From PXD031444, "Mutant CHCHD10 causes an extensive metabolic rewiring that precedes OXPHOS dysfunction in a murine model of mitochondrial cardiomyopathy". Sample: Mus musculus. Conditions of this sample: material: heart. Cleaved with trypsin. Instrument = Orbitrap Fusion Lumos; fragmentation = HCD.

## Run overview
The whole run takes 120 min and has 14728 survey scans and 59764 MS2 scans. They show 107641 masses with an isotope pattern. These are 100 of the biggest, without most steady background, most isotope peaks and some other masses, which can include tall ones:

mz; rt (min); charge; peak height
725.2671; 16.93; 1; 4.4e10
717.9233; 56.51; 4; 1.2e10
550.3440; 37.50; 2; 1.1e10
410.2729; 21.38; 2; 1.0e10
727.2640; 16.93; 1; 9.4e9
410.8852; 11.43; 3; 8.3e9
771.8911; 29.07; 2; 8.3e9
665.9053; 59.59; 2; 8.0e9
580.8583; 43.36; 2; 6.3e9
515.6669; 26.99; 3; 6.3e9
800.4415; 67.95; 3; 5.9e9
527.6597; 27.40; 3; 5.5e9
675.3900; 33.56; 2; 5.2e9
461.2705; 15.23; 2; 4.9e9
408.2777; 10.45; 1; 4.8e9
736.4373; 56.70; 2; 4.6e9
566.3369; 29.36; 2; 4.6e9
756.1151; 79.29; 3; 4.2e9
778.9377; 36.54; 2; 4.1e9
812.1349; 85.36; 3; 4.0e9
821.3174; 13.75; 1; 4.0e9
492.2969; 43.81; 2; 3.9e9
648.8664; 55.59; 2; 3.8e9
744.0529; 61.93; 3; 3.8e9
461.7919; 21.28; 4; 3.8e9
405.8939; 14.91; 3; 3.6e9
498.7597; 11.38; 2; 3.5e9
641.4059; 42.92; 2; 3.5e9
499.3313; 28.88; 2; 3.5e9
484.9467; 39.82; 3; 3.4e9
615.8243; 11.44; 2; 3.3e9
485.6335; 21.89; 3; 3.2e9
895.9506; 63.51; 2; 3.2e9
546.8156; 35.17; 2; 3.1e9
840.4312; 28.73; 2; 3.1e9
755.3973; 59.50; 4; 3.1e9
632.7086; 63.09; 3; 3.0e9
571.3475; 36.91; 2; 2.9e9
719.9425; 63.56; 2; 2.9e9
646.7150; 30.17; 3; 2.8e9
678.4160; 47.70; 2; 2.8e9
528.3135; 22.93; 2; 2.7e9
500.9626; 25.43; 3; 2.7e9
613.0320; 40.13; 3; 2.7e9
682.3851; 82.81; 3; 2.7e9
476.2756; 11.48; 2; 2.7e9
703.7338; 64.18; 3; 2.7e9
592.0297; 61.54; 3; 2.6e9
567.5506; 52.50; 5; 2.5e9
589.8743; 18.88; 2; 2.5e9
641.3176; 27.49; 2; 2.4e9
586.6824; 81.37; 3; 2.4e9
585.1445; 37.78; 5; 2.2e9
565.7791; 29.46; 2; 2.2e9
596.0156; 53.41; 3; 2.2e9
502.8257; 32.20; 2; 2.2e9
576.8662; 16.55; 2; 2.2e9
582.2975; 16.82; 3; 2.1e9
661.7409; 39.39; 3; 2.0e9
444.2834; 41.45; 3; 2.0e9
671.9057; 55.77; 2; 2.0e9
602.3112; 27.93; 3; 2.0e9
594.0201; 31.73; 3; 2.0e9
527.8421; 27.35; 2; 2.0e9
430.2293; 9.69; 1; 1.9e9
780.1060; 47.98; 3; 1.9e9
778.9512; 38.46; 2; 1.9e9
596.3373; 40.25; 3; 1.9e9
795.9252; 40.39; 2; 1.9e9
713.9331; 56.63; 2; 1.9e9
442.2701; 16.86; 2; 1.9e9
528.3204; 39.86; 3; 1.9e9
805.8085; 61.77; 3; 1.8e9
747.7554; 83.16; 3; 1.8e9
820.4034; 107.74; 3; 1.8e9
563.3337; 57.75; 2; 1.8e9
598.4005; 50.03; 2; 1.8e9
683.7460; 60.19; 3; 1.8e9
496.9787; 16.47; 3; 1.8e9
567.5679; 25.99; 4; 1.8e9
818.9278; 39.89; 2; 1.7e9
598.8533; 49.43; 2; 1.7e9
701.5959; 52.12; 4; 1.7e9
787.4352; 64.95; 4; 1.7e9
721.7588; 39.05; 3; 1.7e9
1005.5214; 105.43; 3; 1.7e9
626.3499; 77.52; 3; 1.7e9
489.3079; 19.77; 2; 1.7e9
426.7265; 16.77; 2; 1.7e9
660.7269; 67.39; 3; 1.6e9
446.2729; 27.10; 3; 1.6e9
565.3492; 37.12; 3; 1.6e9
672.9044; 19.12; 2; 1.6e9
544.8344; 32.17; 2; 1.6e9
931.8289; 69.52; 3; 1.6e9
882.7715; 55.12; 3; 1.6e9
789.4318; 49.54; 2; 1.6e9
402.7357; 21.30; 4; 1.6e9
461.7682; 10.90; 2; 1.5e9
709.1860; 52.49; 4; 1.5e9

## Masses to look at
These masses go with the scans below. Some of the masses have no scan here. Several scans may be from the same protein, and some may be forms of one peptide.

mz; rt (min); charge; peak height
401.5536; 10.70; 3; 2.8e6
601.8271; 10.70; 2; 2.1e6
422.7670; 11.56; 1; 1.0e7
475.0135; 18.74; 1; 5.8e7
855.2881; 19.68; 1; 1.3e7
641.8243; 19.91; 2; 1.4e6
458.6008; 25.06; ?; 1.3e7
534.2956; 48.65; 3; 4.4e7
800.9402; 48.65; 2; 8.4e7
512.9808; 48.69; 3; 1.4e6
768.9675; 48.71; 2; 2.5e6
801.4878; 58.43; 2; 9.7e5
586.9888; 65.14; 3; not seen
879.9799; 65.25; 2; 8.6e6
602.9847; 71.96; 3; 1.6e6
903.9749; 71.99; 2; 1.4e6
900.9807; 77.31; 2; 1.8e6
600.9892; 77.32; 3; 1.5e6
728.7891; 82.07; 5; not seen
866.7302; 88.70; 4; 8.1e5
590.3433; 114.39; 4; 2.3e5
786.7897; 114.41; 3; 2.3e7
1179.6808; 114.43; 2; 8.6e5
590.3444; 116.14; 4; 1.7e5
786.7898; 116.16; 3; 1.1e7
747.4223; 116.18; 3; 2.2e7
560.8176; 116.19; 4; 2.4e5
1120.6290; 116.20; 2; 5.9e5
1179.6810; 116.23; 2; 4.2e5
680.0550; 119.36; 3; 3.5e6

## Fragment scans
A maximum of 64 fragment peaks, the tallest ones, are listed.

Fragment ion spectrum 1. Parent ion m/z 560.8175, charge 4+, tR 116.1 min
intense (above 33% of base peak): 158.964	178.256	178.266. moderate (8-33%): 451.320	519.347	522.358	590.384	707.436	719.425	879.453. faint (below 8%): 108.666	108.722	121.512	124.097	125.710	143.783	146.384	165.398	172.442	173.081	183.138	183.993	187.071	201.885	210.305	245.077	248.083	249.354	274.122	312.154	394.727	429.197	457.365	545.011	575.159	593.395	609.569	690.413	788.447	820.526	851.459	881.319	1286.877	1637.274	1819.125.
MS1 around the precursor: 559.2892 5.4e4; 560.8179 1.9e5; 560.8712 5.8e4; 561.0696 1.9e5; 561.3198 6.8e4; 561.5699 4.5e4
Fragment matches: 451.320 = y1 | 522.358 = y2 | 593.395 = y3 | 707.436 = y4 | 820.526 = y5 | 519.347 = b2 | 590.384 = b3 | 719.425 = b4 | 879.453 = b5 | 690.413 = y4-NH3 | 851.459 = a5 | 429.197 = internal LADE
Peptide matches: {"[+304.2071]-TIAEC[+57.0215]LADELINAAK[+304.2071]": 0.99}
Source protein: Small ribosomal subunit protein uS7 (Rps5, P97461)

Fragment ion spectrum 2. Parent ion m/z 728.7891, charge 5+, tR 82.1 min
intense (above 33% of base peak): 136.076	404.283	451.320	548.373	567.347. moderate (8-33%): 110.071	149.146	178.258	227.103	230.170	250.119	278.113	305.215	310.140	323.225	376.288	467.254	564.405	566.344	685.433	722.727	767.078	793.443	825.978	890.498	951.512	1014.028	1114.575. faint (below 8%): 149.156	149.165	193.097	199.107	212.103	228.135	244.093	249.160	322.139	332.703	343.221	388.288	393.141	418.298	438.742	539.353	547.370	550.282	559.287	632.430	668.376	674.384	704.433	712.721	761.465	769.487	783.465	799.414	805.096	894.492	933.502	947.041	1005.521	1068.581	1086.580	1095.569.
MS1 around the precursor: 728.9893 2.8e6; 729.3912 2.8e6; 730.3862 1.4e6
Fragment matches: 451.320 = y1 | 793.443 = y6 | 894.492 = y7 | 1095.569 = y9 | 418.298 = b1 | 438.742 = y7-H2O 2+ | 632.430 = a3 | 305.215 = intact tag
Peptide matches: {"[+304.2071]-LLEGEESRLSGDGMGPVNISVVNSTGGNGGK[+304.2071] picked at isotope +1": 0.55}
Source protein: Keratin, type II cytoskeletal 7 (Krt7, Q9DCV7) (or a close relative), if the peptide is right

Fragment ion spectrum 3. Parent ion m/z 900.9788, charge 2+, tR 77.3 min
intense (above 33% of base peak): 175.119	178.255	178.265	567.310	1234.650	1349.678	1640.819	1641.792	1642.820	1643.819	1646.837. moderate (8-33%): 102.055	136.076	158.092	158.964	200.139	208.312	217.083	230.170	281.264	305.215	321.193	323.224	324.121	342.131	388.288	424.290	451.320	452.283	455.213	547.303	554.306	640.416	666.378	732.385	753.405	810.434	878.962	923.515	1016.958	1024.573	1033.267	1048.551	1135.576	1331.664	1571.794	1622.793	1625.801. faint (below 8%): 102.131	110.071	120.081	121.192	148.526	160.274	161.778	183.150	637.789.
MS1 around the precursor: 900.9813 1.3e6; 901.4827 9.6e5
Fragment matches: 175.119 = y1 | 547.303 = y4 | 1048.551 = y9 | 1135.576 = y10 | 1234.650 = y11 | 1349.678 = y12 | 452.283 = b1 | 567.310 = b2 | 666.378 = b3 | 753.405 = b4 | 810.434 = b5 | 923.515 = b6 | 1024.573 = b7 | 158.092 = y1-NH3 | 1331.664 = y12-H2O | 424.290 = a1 | 102.055 = imm E | 120.081 = imm F | 305.215 = intact tag
Peptide matches: {"[+304.2071]-FDVSGLTTEQMLR": 0.99}
Source protein: Exopolyphosphatase PRUNE1 (Prune1, Q8BIW1)

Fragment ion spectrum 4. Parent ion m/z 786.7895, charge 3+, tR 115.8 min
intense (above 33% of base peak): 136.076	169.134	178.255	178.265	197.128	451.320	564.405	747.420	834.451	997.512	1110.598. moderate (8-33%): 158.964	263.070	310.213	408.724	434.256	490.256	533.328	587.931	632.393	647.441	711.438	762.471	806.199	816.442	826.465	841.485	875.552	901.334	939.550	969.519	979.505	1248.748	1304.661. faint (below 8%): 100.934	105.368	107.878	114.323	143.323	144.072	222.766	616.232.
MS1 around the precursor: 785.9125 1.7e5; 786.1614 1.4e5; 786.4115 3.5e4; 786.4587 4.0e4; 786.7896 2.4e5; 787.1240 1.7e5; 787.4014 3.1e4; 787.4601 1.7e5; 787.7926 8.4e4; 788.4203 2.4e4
Fragment matches: 451.320 = y1 | 564.405 = y2 | 711.438 = y3 | 826.465 = y4 | 939.550 = y5 | 1248.748 = y8 | 434.256 = b1 | 533.328 = b2 | 632.393 = b3 | 747.420 = b4 | 834.451 = b5 | 997.512 = b6 | 1110.598 = b7 | 647.441 = y3-CH4SO | 762.471 = y4-CH4SO | 875.552 = y5-CH4SO | 816.442 = b5-H2O | 979.505 = b6-H2O | 969.519 = a6 | 169.134 = internal PV-CO | 197.128 = internal PV | 263.070 = internal DM[+15.9949] | 310.213 = internal LPV | 136.076 = imm Y
Peptide matches: {"[+304.2071]-EVVDSYLPVILDM[+15.9949]IK[+304.2071]": 0.99}
Source protein: Prosaposin (Psap, Q61207)

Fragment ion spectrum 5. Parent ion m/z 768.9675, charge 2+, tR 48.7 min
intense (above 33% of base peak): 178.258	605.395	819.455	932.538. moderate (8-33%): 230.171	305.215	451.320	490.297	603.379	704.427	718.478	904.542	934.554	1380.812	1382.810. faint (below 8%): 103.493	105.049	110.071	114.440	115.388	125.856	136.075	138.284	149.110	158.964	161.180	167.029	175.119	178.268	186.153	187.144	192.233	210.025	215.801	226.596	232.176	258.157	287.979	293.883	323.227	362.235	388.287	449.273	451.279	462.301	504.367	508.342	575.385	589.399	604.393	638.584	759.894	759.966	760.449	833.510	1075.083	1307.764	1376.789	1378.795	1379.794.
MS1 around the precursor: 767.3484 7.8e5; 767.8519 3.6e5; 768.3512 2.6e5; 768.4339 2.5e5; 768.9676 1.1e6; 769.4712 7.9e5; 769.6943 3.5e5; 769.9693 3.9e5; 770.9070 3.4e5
Fragment matches: 451.320 = y1 | 508.342 = y2 | 605.395 = y3 | 718.478 = y4 | 833.510 = y5 | 934.554 = y6 | 362.235 = b1 | 490.297 = b2 | 603.379 = b3 | 704.427 = b4 | 819.455 = b5 | 932.538 = b6 | 462.301 = a2 | 575.385 = a3 | 904.542 = a6 | 759.966 = precursor-H2O 2+ | 760.449 = precursor-NH3 2+ | 305.215 = intact tag
Peptide matches: {"[+304.2071]-GQLTDIPGK[+304.2071]": 0.99}
Source protein: Lysophospholipid acyltransferase 5 (Lpcat3, Q91V01)

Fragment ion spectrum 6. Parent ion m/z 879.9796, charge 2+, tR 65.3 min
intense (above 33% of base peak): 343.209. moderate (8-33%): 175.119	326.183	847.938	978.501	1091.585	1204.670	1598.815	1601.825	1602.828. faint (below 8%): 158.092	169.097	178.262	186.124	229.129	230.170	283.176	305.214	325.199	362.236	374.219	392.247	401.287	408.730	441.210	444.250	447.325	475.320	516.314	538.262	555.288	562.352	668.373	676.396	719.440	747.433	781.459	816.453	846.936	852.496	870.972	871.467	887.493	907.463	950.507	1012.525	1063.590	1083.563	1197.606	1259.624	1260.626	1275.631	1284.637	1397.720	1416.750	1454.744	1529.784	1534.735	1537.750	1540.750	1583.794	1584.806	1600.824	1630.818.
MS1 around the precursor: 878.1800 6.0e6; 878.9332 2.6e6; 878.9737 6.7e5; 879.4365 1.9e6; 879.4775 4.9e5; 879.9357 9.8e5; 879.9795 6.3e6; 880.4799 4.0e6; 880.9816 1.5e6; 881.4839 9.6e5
Fragment matches: 175.119 = y1 | 343.209 = y3 | 555.288 = y5 | 668.373 = y6 | 781.459 = y7 | 852.496 = y8 | 1012.525 = y9 | 1083.563 = y10 | 1197.606 = y11 | 1284.637 = y12 | 1397.720 = y13 | 362.236 = b1 | 475.320 = b2 | 562.352 = b3 | 676.396 = b4 | 747.433 = b5 | 907.463 = b6 | 978.501 = b7 | 1091.585 = b8 | 1204.670 = b9 | 1416.750 = b11 | 158.092 = y1-NH3 | 229.129 = y2-NH3 | 325.199 = y3-H2O | 326.183 = y3-NH3 | 441.210 = y4-NH3 | 538.262 = y5-NH3 | 447.325 = a2 | 719.440 = a5 | 950.507 = a7 | 1063.590 = a8 | 870.972 = precursor-H2O 2+ | 871.467 = precursor-NH3 2+ | 169.097 = internal PA | 305.214 = intact tag
Peptide matches: {"[+304.2071]-GLSNAC[+57.0215]ALLPDPAR": 0.99}
Source protein: Prosaposin (Psap, Q61207)

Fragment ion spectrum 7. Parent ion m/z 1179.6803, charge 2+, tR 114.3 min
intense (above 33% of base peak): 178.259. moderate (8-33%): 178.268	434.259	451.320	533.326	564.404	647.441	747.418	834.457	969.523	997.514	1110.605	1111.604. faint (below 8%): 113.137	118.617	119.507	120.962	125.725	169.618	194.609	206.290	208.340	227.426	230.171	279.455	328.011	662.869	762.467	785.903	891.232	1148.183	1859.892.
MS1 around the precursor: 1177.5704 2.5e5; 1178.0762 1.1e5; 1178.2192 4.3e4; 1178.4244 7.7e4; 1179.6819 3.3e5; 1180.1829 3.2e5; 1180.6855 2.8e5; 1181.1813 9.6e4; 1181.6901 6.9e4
The same neutral mass as scan 4, at another charge. The peaks in common include scan 4's b1, b2, b4, b5, b6, b7, y1 and y2.
Fragment matches: 451.320 = y1 | 564.404 = y2 | 434.259 = b1 | 533.326 = b2 | 747.418 = b4 | 834.457 = b5 | 997.514 = b6 | 1110.605 = b7 | 647.441 = y3-CH4SO | 762.467 = y4-CH4SO | 969.523 = a6 | 1111.604 = b7 isotope
Peptide matches: {"[+304.2071]-EVVDSYLPVILDM[+15.9949]IK[+304.2071]": 0.99}
Source protein: Prosaposin (Psap, Q61207)

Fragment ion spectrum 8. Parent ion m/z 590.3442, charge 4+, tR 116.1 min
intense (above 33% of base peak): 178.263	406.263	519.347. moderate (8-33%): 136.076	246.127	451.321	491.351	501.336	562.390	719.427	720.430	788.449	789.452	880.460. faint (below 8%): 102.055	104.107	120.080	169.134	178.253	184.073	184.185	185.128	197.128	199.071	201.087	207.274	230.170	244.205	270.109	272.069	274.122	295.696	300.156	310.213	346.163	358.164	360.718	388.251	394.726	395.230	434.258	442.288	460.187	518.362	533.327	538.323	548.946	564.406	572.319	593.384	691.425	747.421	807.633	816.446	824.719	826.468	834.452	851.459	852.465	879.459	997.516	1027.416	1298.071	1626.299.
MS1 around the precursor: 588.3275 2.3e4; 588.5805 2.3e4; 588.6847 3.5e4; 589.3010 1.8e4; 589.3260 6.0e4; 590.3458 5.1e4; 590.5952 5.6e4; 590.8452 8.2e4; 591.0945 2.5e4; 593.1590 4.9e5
The same neutral mass as scan 4, in a different charge state and at about the same time. Shared peaks include scan 4's b1, b2, b4, b5, b6, y1, y2 and y4.
Fragment matches: 451.321 = y1 | 564.406 = y2 | 826.468 = y4 | 434.258 = b1 | 533.327 = b2 | 747.421 = b4 | 834.452 = b5 | 997.516 = b6 | 816.446 = b5-H2O | 406.263 = a1 | 719.427 = a4 | 102.055 = imm E | 136.076 = imm Y
Peptide matches: {"[+304.2071]-EVVDSYLPVILDM[+15.9949]IK[+304.2071]": 0.99}
Source protein: Prosaposin (Psap, Q61207)

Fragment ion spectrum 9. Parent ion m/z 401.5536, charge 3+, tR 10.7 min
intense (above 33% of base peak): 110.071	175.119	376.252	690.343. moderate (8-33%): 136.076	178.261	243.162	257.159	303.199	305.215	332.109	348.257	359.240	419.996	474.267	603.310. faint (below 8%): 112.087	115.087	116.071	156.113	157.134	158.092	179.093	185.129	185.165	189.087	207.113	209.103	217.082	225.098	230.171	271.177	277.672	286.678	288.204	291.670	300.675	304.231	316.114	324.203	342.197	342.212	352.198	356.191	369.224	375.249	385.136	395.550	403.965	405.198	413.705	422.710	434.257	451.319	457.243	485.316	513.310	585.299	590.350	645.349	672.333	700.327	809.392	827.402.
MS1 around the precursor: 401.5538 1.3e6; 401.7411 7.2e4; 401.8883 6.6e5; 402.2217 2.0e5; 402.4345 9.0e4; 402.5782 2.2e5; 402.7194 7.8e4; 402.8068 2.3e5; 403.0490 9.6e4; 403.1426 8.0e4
Fragment matches: 175.119 = y1 | 288.204 = y2 | 359.240 = y3 | 474.267 = y4 | 603.310 = y5 | 690.343 = y6 | 827.402 = y7 | 376.252 = b1 | 513.310 = b2 | 257.159 = b2 2+ | 300.675 = b3 2+ | 422.710 = b5 2+ | 158.092 = y1-NH3 | 271.177 = y2-NH3 | 342.212 = y3-NH3 | 457.243 = y4-NH3 | 585.299 = y5-H2O | 672.333 = y6-H2O | 809.392 = y7-H2O | 405.198 = y7-H2O 2+ | 291.670 = b3-H2O 2+ | 356.191 = b4-H2O 2+ | 413.705 = b5-H2O 2+ | 348.257 = a1 | 485.316 = a2 | 395.550 = precursor-H2O 3+ | 157.134 = internal AI-CO | 185.129 = internal AI | 189.087 = internal SE-CO | 217.082 = internal SE | 225.098 = internal HS | 316.114 = internal EDA | 332.109 = internal SED | 110.071 = imm H | 112.087 = imm R-NH3 | 305.215 = intact tag
Peptide matches: {"[+304.2071]-AHSEDAIR": 0.99}
Source protein: Thymidylate kinase (Dtymk, P97930)

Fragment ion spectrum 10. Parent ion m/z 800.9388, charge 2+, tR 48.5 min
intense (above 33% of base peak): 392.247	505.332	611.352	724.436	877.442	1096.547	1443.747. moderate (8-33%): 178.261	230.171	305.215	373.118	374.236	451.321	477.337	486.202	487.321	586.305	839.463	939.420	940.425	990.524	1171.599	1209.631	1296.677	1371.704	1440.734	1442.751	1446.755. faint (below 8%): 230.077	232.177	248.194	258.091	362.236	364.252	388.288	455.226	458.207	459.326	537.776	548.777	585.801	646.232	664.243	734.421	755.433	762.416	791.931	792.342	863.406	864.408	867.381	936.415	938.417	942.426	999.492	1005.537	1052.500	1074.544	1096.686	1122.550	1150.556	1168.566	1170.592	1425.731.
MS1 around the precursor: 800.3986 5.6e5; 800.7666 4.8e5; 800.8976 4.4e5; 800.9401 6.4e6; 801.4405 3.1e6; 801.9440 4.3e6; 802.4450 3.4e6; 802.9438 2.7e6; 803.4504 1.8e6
Fragment matches: 451.321 = y1 | 611.352 = y2 | 724.436 = y3 | 839.463 = y4 | 999.492 = y5 | 1096.547 = y6 | 548.777 = y6 2+ | 1209.631 = y7 | 392.247 = b1 | 505.332 = b2 | 762.416 = b4 | 877.442 = b5 | 990.524 = b6 | 1150.556 = b7 | 487.321 = b2-H2O | 364.252 = a1 | 477.337 = a2 | 734.421 = a4 | 791.931 = precursor-H2O 2+ | 258.091 = internal PC[+57.0215] | 373.118 = internal PC[+57.0215]D | 486.202 = internal LPC[+57.0215]D | 646.232 = internal PC[+57.0215]DIC[+57.0215] | 305.215 = intact tag
Peptide matches: {"[+304.2071]-SLPC[+57.0215]DIC[+57.0215]K[+304.2071]": 0.99}
Source protein: Prosaposin (Psap, Q61207)

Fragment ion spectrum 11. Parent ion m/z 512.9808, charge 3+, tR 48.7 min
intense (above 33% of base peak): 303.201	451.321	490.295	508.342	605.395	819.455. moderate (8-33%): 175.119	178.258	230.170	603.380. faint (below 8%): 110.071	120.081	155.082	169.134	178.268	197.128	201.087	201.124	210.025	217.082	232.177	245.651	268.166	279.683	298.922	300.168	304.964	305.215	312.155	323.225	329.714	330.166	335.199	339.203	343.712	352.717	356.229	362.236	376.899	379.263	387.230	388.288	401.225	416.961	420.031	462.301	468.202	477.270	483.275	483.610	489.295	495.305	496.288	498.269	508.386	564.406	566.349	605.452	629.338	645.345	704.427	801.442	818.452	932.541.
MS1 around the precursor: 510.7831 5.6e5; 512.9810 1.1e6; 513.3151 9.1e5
The same neutral mass as scan 5, in a different charge state and at about the same time. Recurring here: that scan's b2, b3, b4, b5, b6, y1, y2 and y3.
Fragment matches: 451.321 = y1 | 508.342 = y2 | 605.395 = y3 | 303.201 = y3 2+ | 362.236 = b1 | 490.295 = b2 | 603.380 = b3 | 704.427 = b4 | 819.455 = b5 | 932.541 = b6 | 801.442 = b5-H2O | 462.301 = a2 | 155.082 = internal PG | 217.082 = internal TD | 268.166 = internal IPG | 312.155 = internal LTD-H2O | 330.166 = internal LTD | 305.215 = intact tag
Peptide matches: {"[+304.2071]-GQLTDIPGK[+304.2071]": 0.99}
Source protein: Lysophospholipid acyltransferase 5 (Lpcat3, Q91V01)

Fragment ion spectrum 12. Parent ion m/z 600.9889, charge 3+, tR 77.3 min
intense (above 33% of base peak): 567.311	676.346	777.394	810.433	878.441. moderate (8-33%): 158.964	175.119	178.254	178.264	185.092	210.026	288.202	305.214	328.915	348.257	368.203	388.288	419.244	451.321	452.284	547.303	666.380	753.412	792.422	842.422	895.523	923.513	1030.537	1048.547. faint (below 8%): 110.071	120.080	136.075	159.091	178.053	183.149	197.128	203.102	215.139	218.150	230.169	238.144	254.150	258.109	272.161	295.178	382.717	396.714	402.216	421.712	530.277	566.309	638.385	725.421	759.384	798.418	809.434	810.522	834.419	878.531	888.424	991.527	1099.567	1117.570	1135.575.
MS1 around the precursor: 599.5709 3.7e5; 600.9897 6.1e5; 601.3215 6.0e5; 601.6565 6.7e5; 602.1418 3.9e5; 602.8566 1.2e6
Same neutral mass as scan 3, in a different charge state and at about the same time. Recurring here: that scan's b3, b4, b5, b6, y1, y4, y9 and y10.
Fragment matches: 175.119 = y1 | 288.202 = y2 | 419.244 = y3 | 547.303 = y4 | 676.346 = y5 | 777.394 = y6 | 878.441 = y7 | 991.527 = y8 | 1048.547 = y9 | 1135.575 = y10 | 452.284 = b1 | 567.311 = b2 | 666.380 = b3 | 753.412 = b4 | 810.433 = b5 | 923.513 = b6 | 402.216 = y3-NH3 | 530.277 = y4-NH3 | 759.384 = y6-H2O | 1030.537 = y9-H2O | 1117.570 = y10-H2O | 792.422 = b5-H2O | 638.385 = a3 | 725.421 = a4 | 895.523 = a6 | 185.092 = internal TT-H2O | 197.128 = internal LT-H2O | 203.102 = internal TT | 215.139 = internal LT | 254.150 = internal GLT-H2O | 258.109 = internal EQ | 272.161 = internal GLT | 120.080 = imm F | 305.214 = intact tag
Peptide matches: {"[+304.2071]-FDVSGLTTEQMLR": 0.99}
Source protein: Exopolyphosphatase PRUNE1 (Prune1, Q8BIW1)

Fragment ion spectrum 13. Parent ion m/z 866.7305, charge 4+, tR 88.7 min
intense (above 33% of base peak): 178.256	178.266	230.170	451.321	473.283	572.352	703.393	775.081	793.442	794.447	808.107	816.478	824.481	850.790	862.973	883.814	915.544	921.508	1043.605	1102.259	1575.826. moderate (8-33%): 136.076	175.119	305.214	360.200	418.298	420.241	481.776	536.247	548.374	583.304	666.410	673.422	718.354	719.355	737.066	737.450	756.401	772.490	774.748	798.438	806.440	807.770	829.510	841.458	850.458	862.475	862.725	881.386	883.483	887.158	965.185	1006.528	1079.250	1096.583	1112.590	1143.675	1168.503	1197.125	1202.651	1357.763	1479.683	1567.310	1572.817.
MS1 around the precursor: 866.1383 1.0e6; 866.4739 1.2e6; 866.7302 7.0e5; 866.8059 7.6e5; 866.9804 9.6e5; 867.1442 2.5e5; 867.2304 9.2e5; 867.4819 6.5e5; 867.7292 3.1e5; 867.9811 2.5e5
Fragment matches: 175.119 = y1 | 360.200 = y4 | 473.283 = y5 | 572.352 = y6 | 703.393 = y7 | 816.478 = y8 | 915.544 = y9 | 1043.605 = y10 | 1357.763 = y13 | 806.440 = b4 | 481.776 = b5 2+ | 774.748 = b14 3+ | 807.770 = b15 3+ | 850.458 = b16 3+ | 883.483 = b17 3+ | 862.475 = precursor-NH3 4+ | 305.214 = intact tag | 775.081 = b14 3+ isotope | 808.107 = b15 3+ isotope | 862.725 = precursor-NH3 4+ isotope | 862.973 = precursor-NH3 4+ 2nd isotope | 883.814 = b17 3+ isotope
Peptide matches: {"[+304.2071]-C[+57.0215]LLDRVPEEEK[+304.2071]ETNVQVLMVLGAGR": 0.98}
Source protein: Protein arginine N-methyltransferase 5 (Prmt5, Q8CIG8)
Probable co-eluting peptide: [+304.2071]-DYPLPDVAHVTM[+15.9949]LSASQK[+304.2071], 3+, precursor 866.14. Ions: 451.321 = y1 | 583.304 = b2 | 666.410 = y3 | 737.450 = y4 | 793.442 = b4 | 824.481 = y5

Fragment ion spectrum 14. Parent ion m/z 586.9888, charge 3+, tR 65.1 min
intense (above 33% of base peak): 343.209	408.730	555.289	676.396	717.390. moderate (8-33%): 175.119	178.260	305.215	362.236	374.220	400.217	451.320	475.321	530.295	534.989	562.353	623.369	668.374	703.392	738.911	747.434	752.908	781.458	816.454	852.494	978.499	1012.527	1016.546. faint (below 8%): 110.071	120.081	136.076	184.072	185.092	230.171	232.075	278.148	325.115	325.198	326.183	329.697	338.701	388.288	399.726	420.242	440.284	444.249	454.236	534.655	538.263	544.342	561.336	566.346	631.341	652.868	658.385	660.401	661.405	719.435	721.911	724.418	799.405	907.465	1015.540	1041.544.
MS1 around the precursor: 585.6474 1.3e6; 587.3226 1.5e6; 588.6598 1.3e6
The same neutral mass as scan 6, in a different charge state and at about the same time. Shared peaks include scan 6's b7, y1, y3, y5, y6, y7, y8 and y9.
Fragment matches: 175.119 = y1 | 343.209 = y3 | 555.289 = y5 | 278.148 = y5 2+ | 668.374 = y6 | 781.458 = y7 | 852.494 = y8 | 1012.527 = y9 | 362.236 = b1 | 475.321 = b2 | 562.353 = b3 | 676.396 = b4 | 747.434 = b5 | 907.465 = b6 | 978.499 = b7 | 325.198 = y3-H2O | 326.183 = y3-NH3 | 538.263 = y5-NH3 | 544.342 = b3-H2O | 658.385 = b4-H2O | 719.435 = a5 | 232.075 = internal AC[+57.0215] | 305.215 = intact tag
Peptide matches: {"[+304.2071]-GLSNAC[+57.0215]ALLPDPAR": 0.99}
Source protein: Prosaposin (Psap, Q61207)

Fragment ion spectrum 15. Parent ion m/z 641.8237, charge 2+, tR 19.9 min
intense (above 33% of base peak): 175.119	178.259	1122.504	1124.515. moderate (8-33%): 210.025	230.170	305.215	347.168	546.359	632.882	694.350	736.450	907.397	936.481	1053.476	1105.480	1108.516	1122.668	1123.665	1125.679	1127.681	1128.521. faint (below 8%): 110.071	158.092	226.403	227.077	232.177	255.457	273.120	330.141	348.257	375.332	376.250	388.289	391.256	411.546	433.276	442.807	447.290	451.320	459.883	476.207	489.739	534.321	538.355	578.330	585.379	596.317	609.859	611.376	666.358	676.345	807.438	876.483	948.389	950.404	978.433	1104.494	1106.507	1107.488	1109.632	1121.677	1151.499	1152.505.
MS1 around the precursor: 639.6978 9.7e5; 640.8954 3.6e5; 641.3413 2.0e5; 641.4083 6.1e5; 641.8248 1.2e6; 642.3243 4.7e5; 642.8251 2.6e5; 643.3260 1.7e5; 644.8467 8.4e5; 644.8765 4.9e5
Fragment matches: 175.119 = y1 | 347.168 = y3 | 476.207 = y4 | 907.397 = y8 | 376.250 = b1 | 447.290 = b2 | 534.321 = b3 | 694.350 = b4 | 807.438 = b5 | 936.481 = b6 | 1108.516 = b8 | 158.092 = y1-NH3 | 273.120 = y2-NH3 | 330.141 = y3-NH3 | 676.345 = b4-H2O | 348.257 = a1 | 666.358 = a4 | 305.215 = intact tag
Peptide matches: {"[+304.2071]-AASC[+57.0215]LEGDR": 0.99}
Source protein: 6-phosphogluconolactonase (Pgls, Q9CQ60)

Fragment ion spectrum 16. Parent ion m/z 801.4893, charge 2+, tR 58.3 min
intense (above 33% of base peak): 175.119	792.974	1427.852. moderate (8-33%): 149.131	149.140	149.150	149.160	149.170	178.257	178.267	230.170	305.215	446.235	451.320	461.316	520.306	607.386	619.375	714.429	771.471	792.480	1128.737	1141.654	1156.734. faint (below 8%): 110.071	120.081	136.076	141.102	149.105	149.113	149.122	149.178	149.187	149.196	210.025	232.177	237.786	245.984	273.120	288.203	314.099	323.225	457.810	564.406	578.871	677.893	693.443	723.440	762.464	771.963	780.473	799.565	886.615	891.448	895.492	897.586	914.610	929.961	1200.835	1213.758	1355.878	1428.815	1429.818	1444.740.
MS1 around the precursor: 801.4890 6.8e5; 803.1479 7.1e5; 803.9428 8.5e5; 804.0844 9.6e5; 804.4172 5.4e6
Fragment matches: 175.119 = y1 | 446.235 = y4 | 1141.654 = y11 | 461.316 = b1 | 914.610 = b6 | 457.810 = b6 2+ | 1156.734 = b8 | 578.871 = b8 2+ | 1213.758 = b9 | 607.386 = b9 2+ | 1427.852 = b11 | 714.429 = b11 2+ | 273.120 = y2-NH3 | 897.586 = b6-NH3 | 886.615 = a6 | 1128.737 = a8 | 792.480 = precursor-H2O 2+ | 792.974 = precursor-NH3 2+ | 305.215 = intact tag
Peptide matches: {"[+304.2071]-RGALIVLEGVDR": 0.45}
Source protein: Thymidylate kinase (Dtymk, P97930), if the peptide is right

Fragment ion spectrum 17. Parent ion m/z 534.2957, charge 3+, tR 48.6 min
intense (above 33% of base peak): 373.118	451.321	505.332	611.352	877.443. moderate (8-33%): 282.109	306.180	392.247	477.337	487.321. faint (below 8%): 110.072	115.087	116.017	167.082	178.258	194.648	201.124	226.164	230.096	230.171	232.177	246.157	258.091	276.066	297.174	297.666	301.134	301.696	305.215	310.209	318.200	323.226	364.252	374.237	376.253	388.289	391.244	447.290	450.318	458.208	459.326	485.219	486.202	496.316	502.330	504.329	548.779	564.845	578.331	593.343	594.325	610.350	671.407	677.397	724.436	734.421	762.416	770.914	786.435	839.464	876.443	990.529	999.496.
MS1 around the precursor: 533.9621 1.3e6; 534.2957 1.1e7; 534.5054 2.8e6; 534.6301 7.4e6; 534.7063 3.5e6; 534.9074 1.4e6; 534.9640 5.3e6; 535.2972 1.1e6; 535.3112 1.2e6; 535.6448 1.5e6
The same neutral mass as scan 10, in a different charge state and at about the same time. Shared peaks include scan 10's b5, b6, y1, y2, y3, y4, y5 and y6 2+.
Fragment matches: 451.321 = y1 | 226.164 = y1 2+ | 611.352 = y2 | 306.180 = y2 2+ | 724.436 = y3 | 839.464 = y4 | 999.496 = y5 | 548.779 = y6 2+ | 392.247 = b1 | 505.332 = b2 | 762.416 = b4 | 877.443 = b5 | 990.529 = b6 | 593.343 = y2-H2O | 594.325 = y2-NH3 | 297.666 = y2-NH3 2+ | 487.321 = b2-H2O | 364.252 = a1 | 477.337 = a2 | 734.421 = a4 | 230.096 = internal PC[+57.0215]-CO | 258.091 = internal PC[+57.0215] | 276.066 = internal C[+57.0215]D | 373.118 = internal PC[+57.0215]D | 486.202 = internal LPC[+57.0215]D | 305.215 = intact tag
Peptide matches: {"[+304.2071]-SLPC[+57.0215]DIC[+57.0215]K[+304.2071]": 0.99}
Source protein: Prosaposin (Psap, Q61207)

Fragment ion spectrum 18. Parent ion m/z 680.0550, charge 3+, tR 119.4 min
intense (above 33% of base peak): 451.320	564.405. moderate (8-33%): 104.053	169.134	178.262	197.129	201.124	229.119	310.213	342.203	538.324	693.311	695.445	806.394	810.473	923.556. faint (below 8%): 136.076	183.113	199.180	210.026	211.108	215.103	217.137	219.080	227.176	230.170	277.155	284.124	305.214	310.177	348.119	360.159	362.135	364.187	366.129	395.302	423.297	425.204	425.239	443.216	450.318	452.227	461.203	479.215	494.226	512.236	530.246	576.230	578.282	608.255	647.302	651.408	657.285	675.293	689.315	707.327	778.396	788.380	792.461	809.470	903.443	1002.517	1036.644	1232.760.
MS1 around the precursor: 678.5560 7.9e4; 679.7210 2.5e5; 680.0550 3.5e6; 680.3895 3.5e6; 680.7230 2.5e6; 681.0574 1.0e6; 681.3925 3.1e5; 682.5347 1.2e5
Fragment matches: 451.320 = y1 | 564.405 = y2 | 695.445 = y3 | 810.473 = y4 | 923.556 = y5 | 1036.644 = y6 | 1232.760 = y8 | 229.119 = b2 | 443.216 = b4 | 530.246 = b5 | 693.311 = b6 | 806.394 = b7 | 903.443 = b8 | 1002.517 = b9 | 792.461 = y4-H2O | 211.108 = b2-H2O | 310.177 = b3-H2O | 425.204 = b4-H2O | 512.236 = b5-H2O | 675.293 = b6-H2O | 788.380 = b7-H2O | 201.124 = a2 | 778.396 = a7 | 169.134 = internal PV-CO | 197.129 = internal PV | 199.180 = internal IL-CO | 215.103 = internal VD | 227.176 = internal IL | 277.155 = internal YL | 310.213 = internal LPV | 342.203 = internal ILD | 348.119 = internal DSY-H2O | 360.159 = internal LDM | 364.187 = internal SYL | 366.129 = internal DSY | 423.297 = internal LPVI | 479.215 = internal DSYL | 538.324 = internal PVILD | 104.053 = imm M | 136.076 = imm Y | 305.214 = intact tag
Peptide matches: {"EVVDSYLPVILDMIK[+304.2071]": 0.99}
Source protein: Prosaposin (Psap, Q61207)

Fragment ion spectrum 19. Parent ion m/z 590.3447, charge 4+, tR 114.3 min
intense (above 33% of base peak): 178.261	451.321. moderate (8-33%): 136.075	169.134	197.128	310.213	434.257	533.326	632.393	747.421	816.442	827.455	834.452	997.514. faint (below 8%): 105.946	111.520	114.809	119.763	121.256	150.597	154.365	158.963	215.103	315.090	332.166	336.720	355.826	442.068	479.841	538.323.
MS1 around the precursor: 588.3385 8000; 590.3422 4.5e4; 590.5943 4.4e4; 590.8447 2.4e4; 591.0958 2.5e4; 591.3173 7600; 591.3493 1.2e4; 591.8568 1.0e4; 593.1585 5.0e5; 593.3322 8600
Same precursor as scan 8, but 2 min earlier. Recurring here: that scan's b1, b2, b4, b5, b6 and y1.
Fragment matches: 451.321 = y1 | 434.257 = b1 | 533.326 = b2 | 632.393 = b3 | 747.421 = b4 | 834.452 = b5 | 997.514 = b6 | 816.442 = b5-H2O | 169.134 = internal PV-CO | 197.128 = internal PV | 215.103 = internal VD | 310.213 = internal LPV | 538.323 = internal PVILD | 136.075 = imm Y
Peptide matches: {"[+304.2071]-EVVDSYLPVILDM[+15.9949]IK[+304.2071]": 0.99}
Source protein: Prosaposin (Psap, Q61207)

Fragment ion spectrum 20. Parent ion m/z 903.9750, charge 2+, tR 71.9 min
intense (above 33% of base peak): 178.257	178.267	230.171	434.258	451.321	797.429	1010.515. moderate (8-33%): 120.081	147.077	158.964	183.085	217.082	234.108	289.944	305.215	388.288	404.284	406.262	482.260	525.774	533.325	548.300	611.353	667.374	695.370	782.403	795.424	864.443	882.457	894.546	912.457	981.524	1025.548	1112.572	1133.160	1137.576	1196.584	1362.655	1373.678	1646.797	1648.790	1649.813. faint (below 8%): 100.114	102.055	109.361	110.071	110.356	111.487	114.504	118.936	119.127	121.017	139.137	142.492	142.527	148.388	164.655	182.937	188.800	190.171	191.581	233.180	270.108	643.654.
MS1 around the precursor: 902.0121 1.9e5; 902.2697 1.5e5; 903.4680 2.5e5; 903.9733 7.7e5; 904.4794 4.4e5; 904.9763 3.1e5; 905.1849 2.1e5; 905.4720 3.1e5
Fragment matches: 451.321 = y1 | 611.353 = y2 | 797.429 = y3 | 912.457 = y4 | 1025.548 = y5 | 1112.572 = y6 | 1373.678 = y8 | 434.258 = b1 | 548.300 = b2 | 695.370 = b3 | 782.403 = b4 | 1010.515 = b6 | 1196.584 = b7 | 406.262 = a1 | 667.374 = a3 | 102.055 = imm E | 120.081 = imm F | 305.215 = intact tag
Peptide matches: {"[+304.2071]-ENFSLDWC[+57.0215]K[+304.2071]": 0.99}
Source protein: Thymidylate kinase (Dtymk, P97930)

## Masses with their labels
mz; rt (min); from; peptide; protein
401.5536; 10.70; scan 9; [+304.2071]-AHSEDAIR; Dtymk
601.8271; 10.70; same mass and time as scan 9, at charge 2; [+304.2071]-AHSEDAIR; Dtymk
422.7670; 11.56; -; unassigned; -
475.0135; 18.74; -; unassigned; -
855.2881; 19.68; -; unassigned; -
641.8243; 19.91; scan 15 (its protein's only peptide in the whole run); [+304.2071]-AASC[+57.0215]LEGDR; Pgls (rests on one peptide)
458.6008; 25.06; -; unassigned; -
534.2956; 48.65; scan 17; [+304.2071]-SLPC[+57.0215]DIC[+57.0215]K[+304.2071]; Psap
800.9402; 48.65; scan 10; [+304.2071]-SLPC[+57.0215]DIC[+57.0215]K[+304.2071]; Psap
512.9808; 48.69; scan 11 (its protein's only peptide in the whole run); [+304.2071]-GQLTDIPGK[+304.2071]; Lpcat3 (rests on one peptide)
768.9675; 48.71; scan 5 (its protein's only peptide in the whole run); [+304.2071]-GQLTDIPGK[+304.2071]; Lpcat3 (rests on one peptide)
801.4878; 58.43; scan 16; [+304.2071]-RGALIVLEGVDR (only a guess); Dtymk, if the peptide is right
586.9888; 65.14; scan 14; [+304.2071]-GLSNAC[+57.0215]ALLPDPAR; Psap
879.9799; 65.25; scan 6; [+304.2071]-GLSNAC[+57.0215]ALLPDPAR; Psap
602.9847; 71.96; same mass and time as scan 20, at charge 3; [+304.2071]-ENFSLDWC[+57.0215]K[+304.2071]; Dtymk
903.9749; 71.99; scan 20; [+304.2071]-ENFSLDWC[+57.0215]K[+304.2071]; Dtymk
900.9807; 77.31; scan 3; [+304.2071]-FDVSGLTTEQMLR; Prune1
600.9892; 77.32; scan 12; [+304.2071]-FDVSGLTTEQMLR; Prune1
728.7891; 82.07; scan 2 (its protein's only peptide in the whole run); [+304.2071]-LLEGEESRLSGDGMGPVNISVVNSTGGNGGK[+304.2071] picked at isotope +1 (uncertain); Krt7 (or a close relative), if the peptide is right (rests on one peptide)
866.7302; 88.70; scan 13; [+304.2071]-C[+57.0215]LLDRVPEEEK[+304.2071]ETNVQVLMVLGAGR; Prmt5
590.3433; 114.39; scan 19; [+304.2071]-EVVDSYLPVILDM[+15.9949]IK[+304.2071]; Psap
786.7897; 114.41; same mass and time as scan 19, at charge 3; [+304.2071]-EVVDSYLPVILDM[+15.9949]IK[+304.2071]; Psap
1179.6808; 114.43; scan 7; [+304.2071]-EVVDSYLPVILDM[+15.9949]IK[+304.2071]; Psap
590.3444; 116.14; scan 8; [+304.2071]-EVVDSYLPVILDM[+15.9949]IK[+304.2071]; Psap
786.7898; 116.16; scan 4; [+304.2071]-EVVDSYLPVILDM[+15.9949]IK[+304.2071]; Psap
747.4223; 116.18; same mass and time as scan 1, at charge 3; [+304.2071]-TIAEC[+57.0215]LADELINAAK[+304.2071]; Rps5
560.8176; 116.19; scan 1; [+304.2071]-TIAEC[+57.0215]LADELINAAK[+304.2071]; Rps5
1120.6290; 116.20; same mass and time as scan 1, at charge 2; [+304.2071]-TIAEC[+57.0215]LADELINAAK[+304.2071]; Rps5
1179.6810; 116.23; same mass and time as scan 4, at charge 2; [+304.2071]-EVVDSYLPVILDM[+15.9949]IK[+304.2071]; Psap
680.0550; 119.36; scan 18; EVVDSYLPVILDMIK[+304.2071]; Psap

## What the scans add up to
- Scans 4, 6, 7, 8, 10, 14, 17, 18 and 19: 3 peptides of Prosaposin (Psap, Q61207). These scans cover residues 60-67, 108-122 and 343-356 of its 557 residues.
- Scans 9 and 20: 2 peptides of Thymidylate kinase (Dtymk, P97930). These scans cover residues 110-118 and 193-200 of its 212 residues. Scan 16 may belong here too.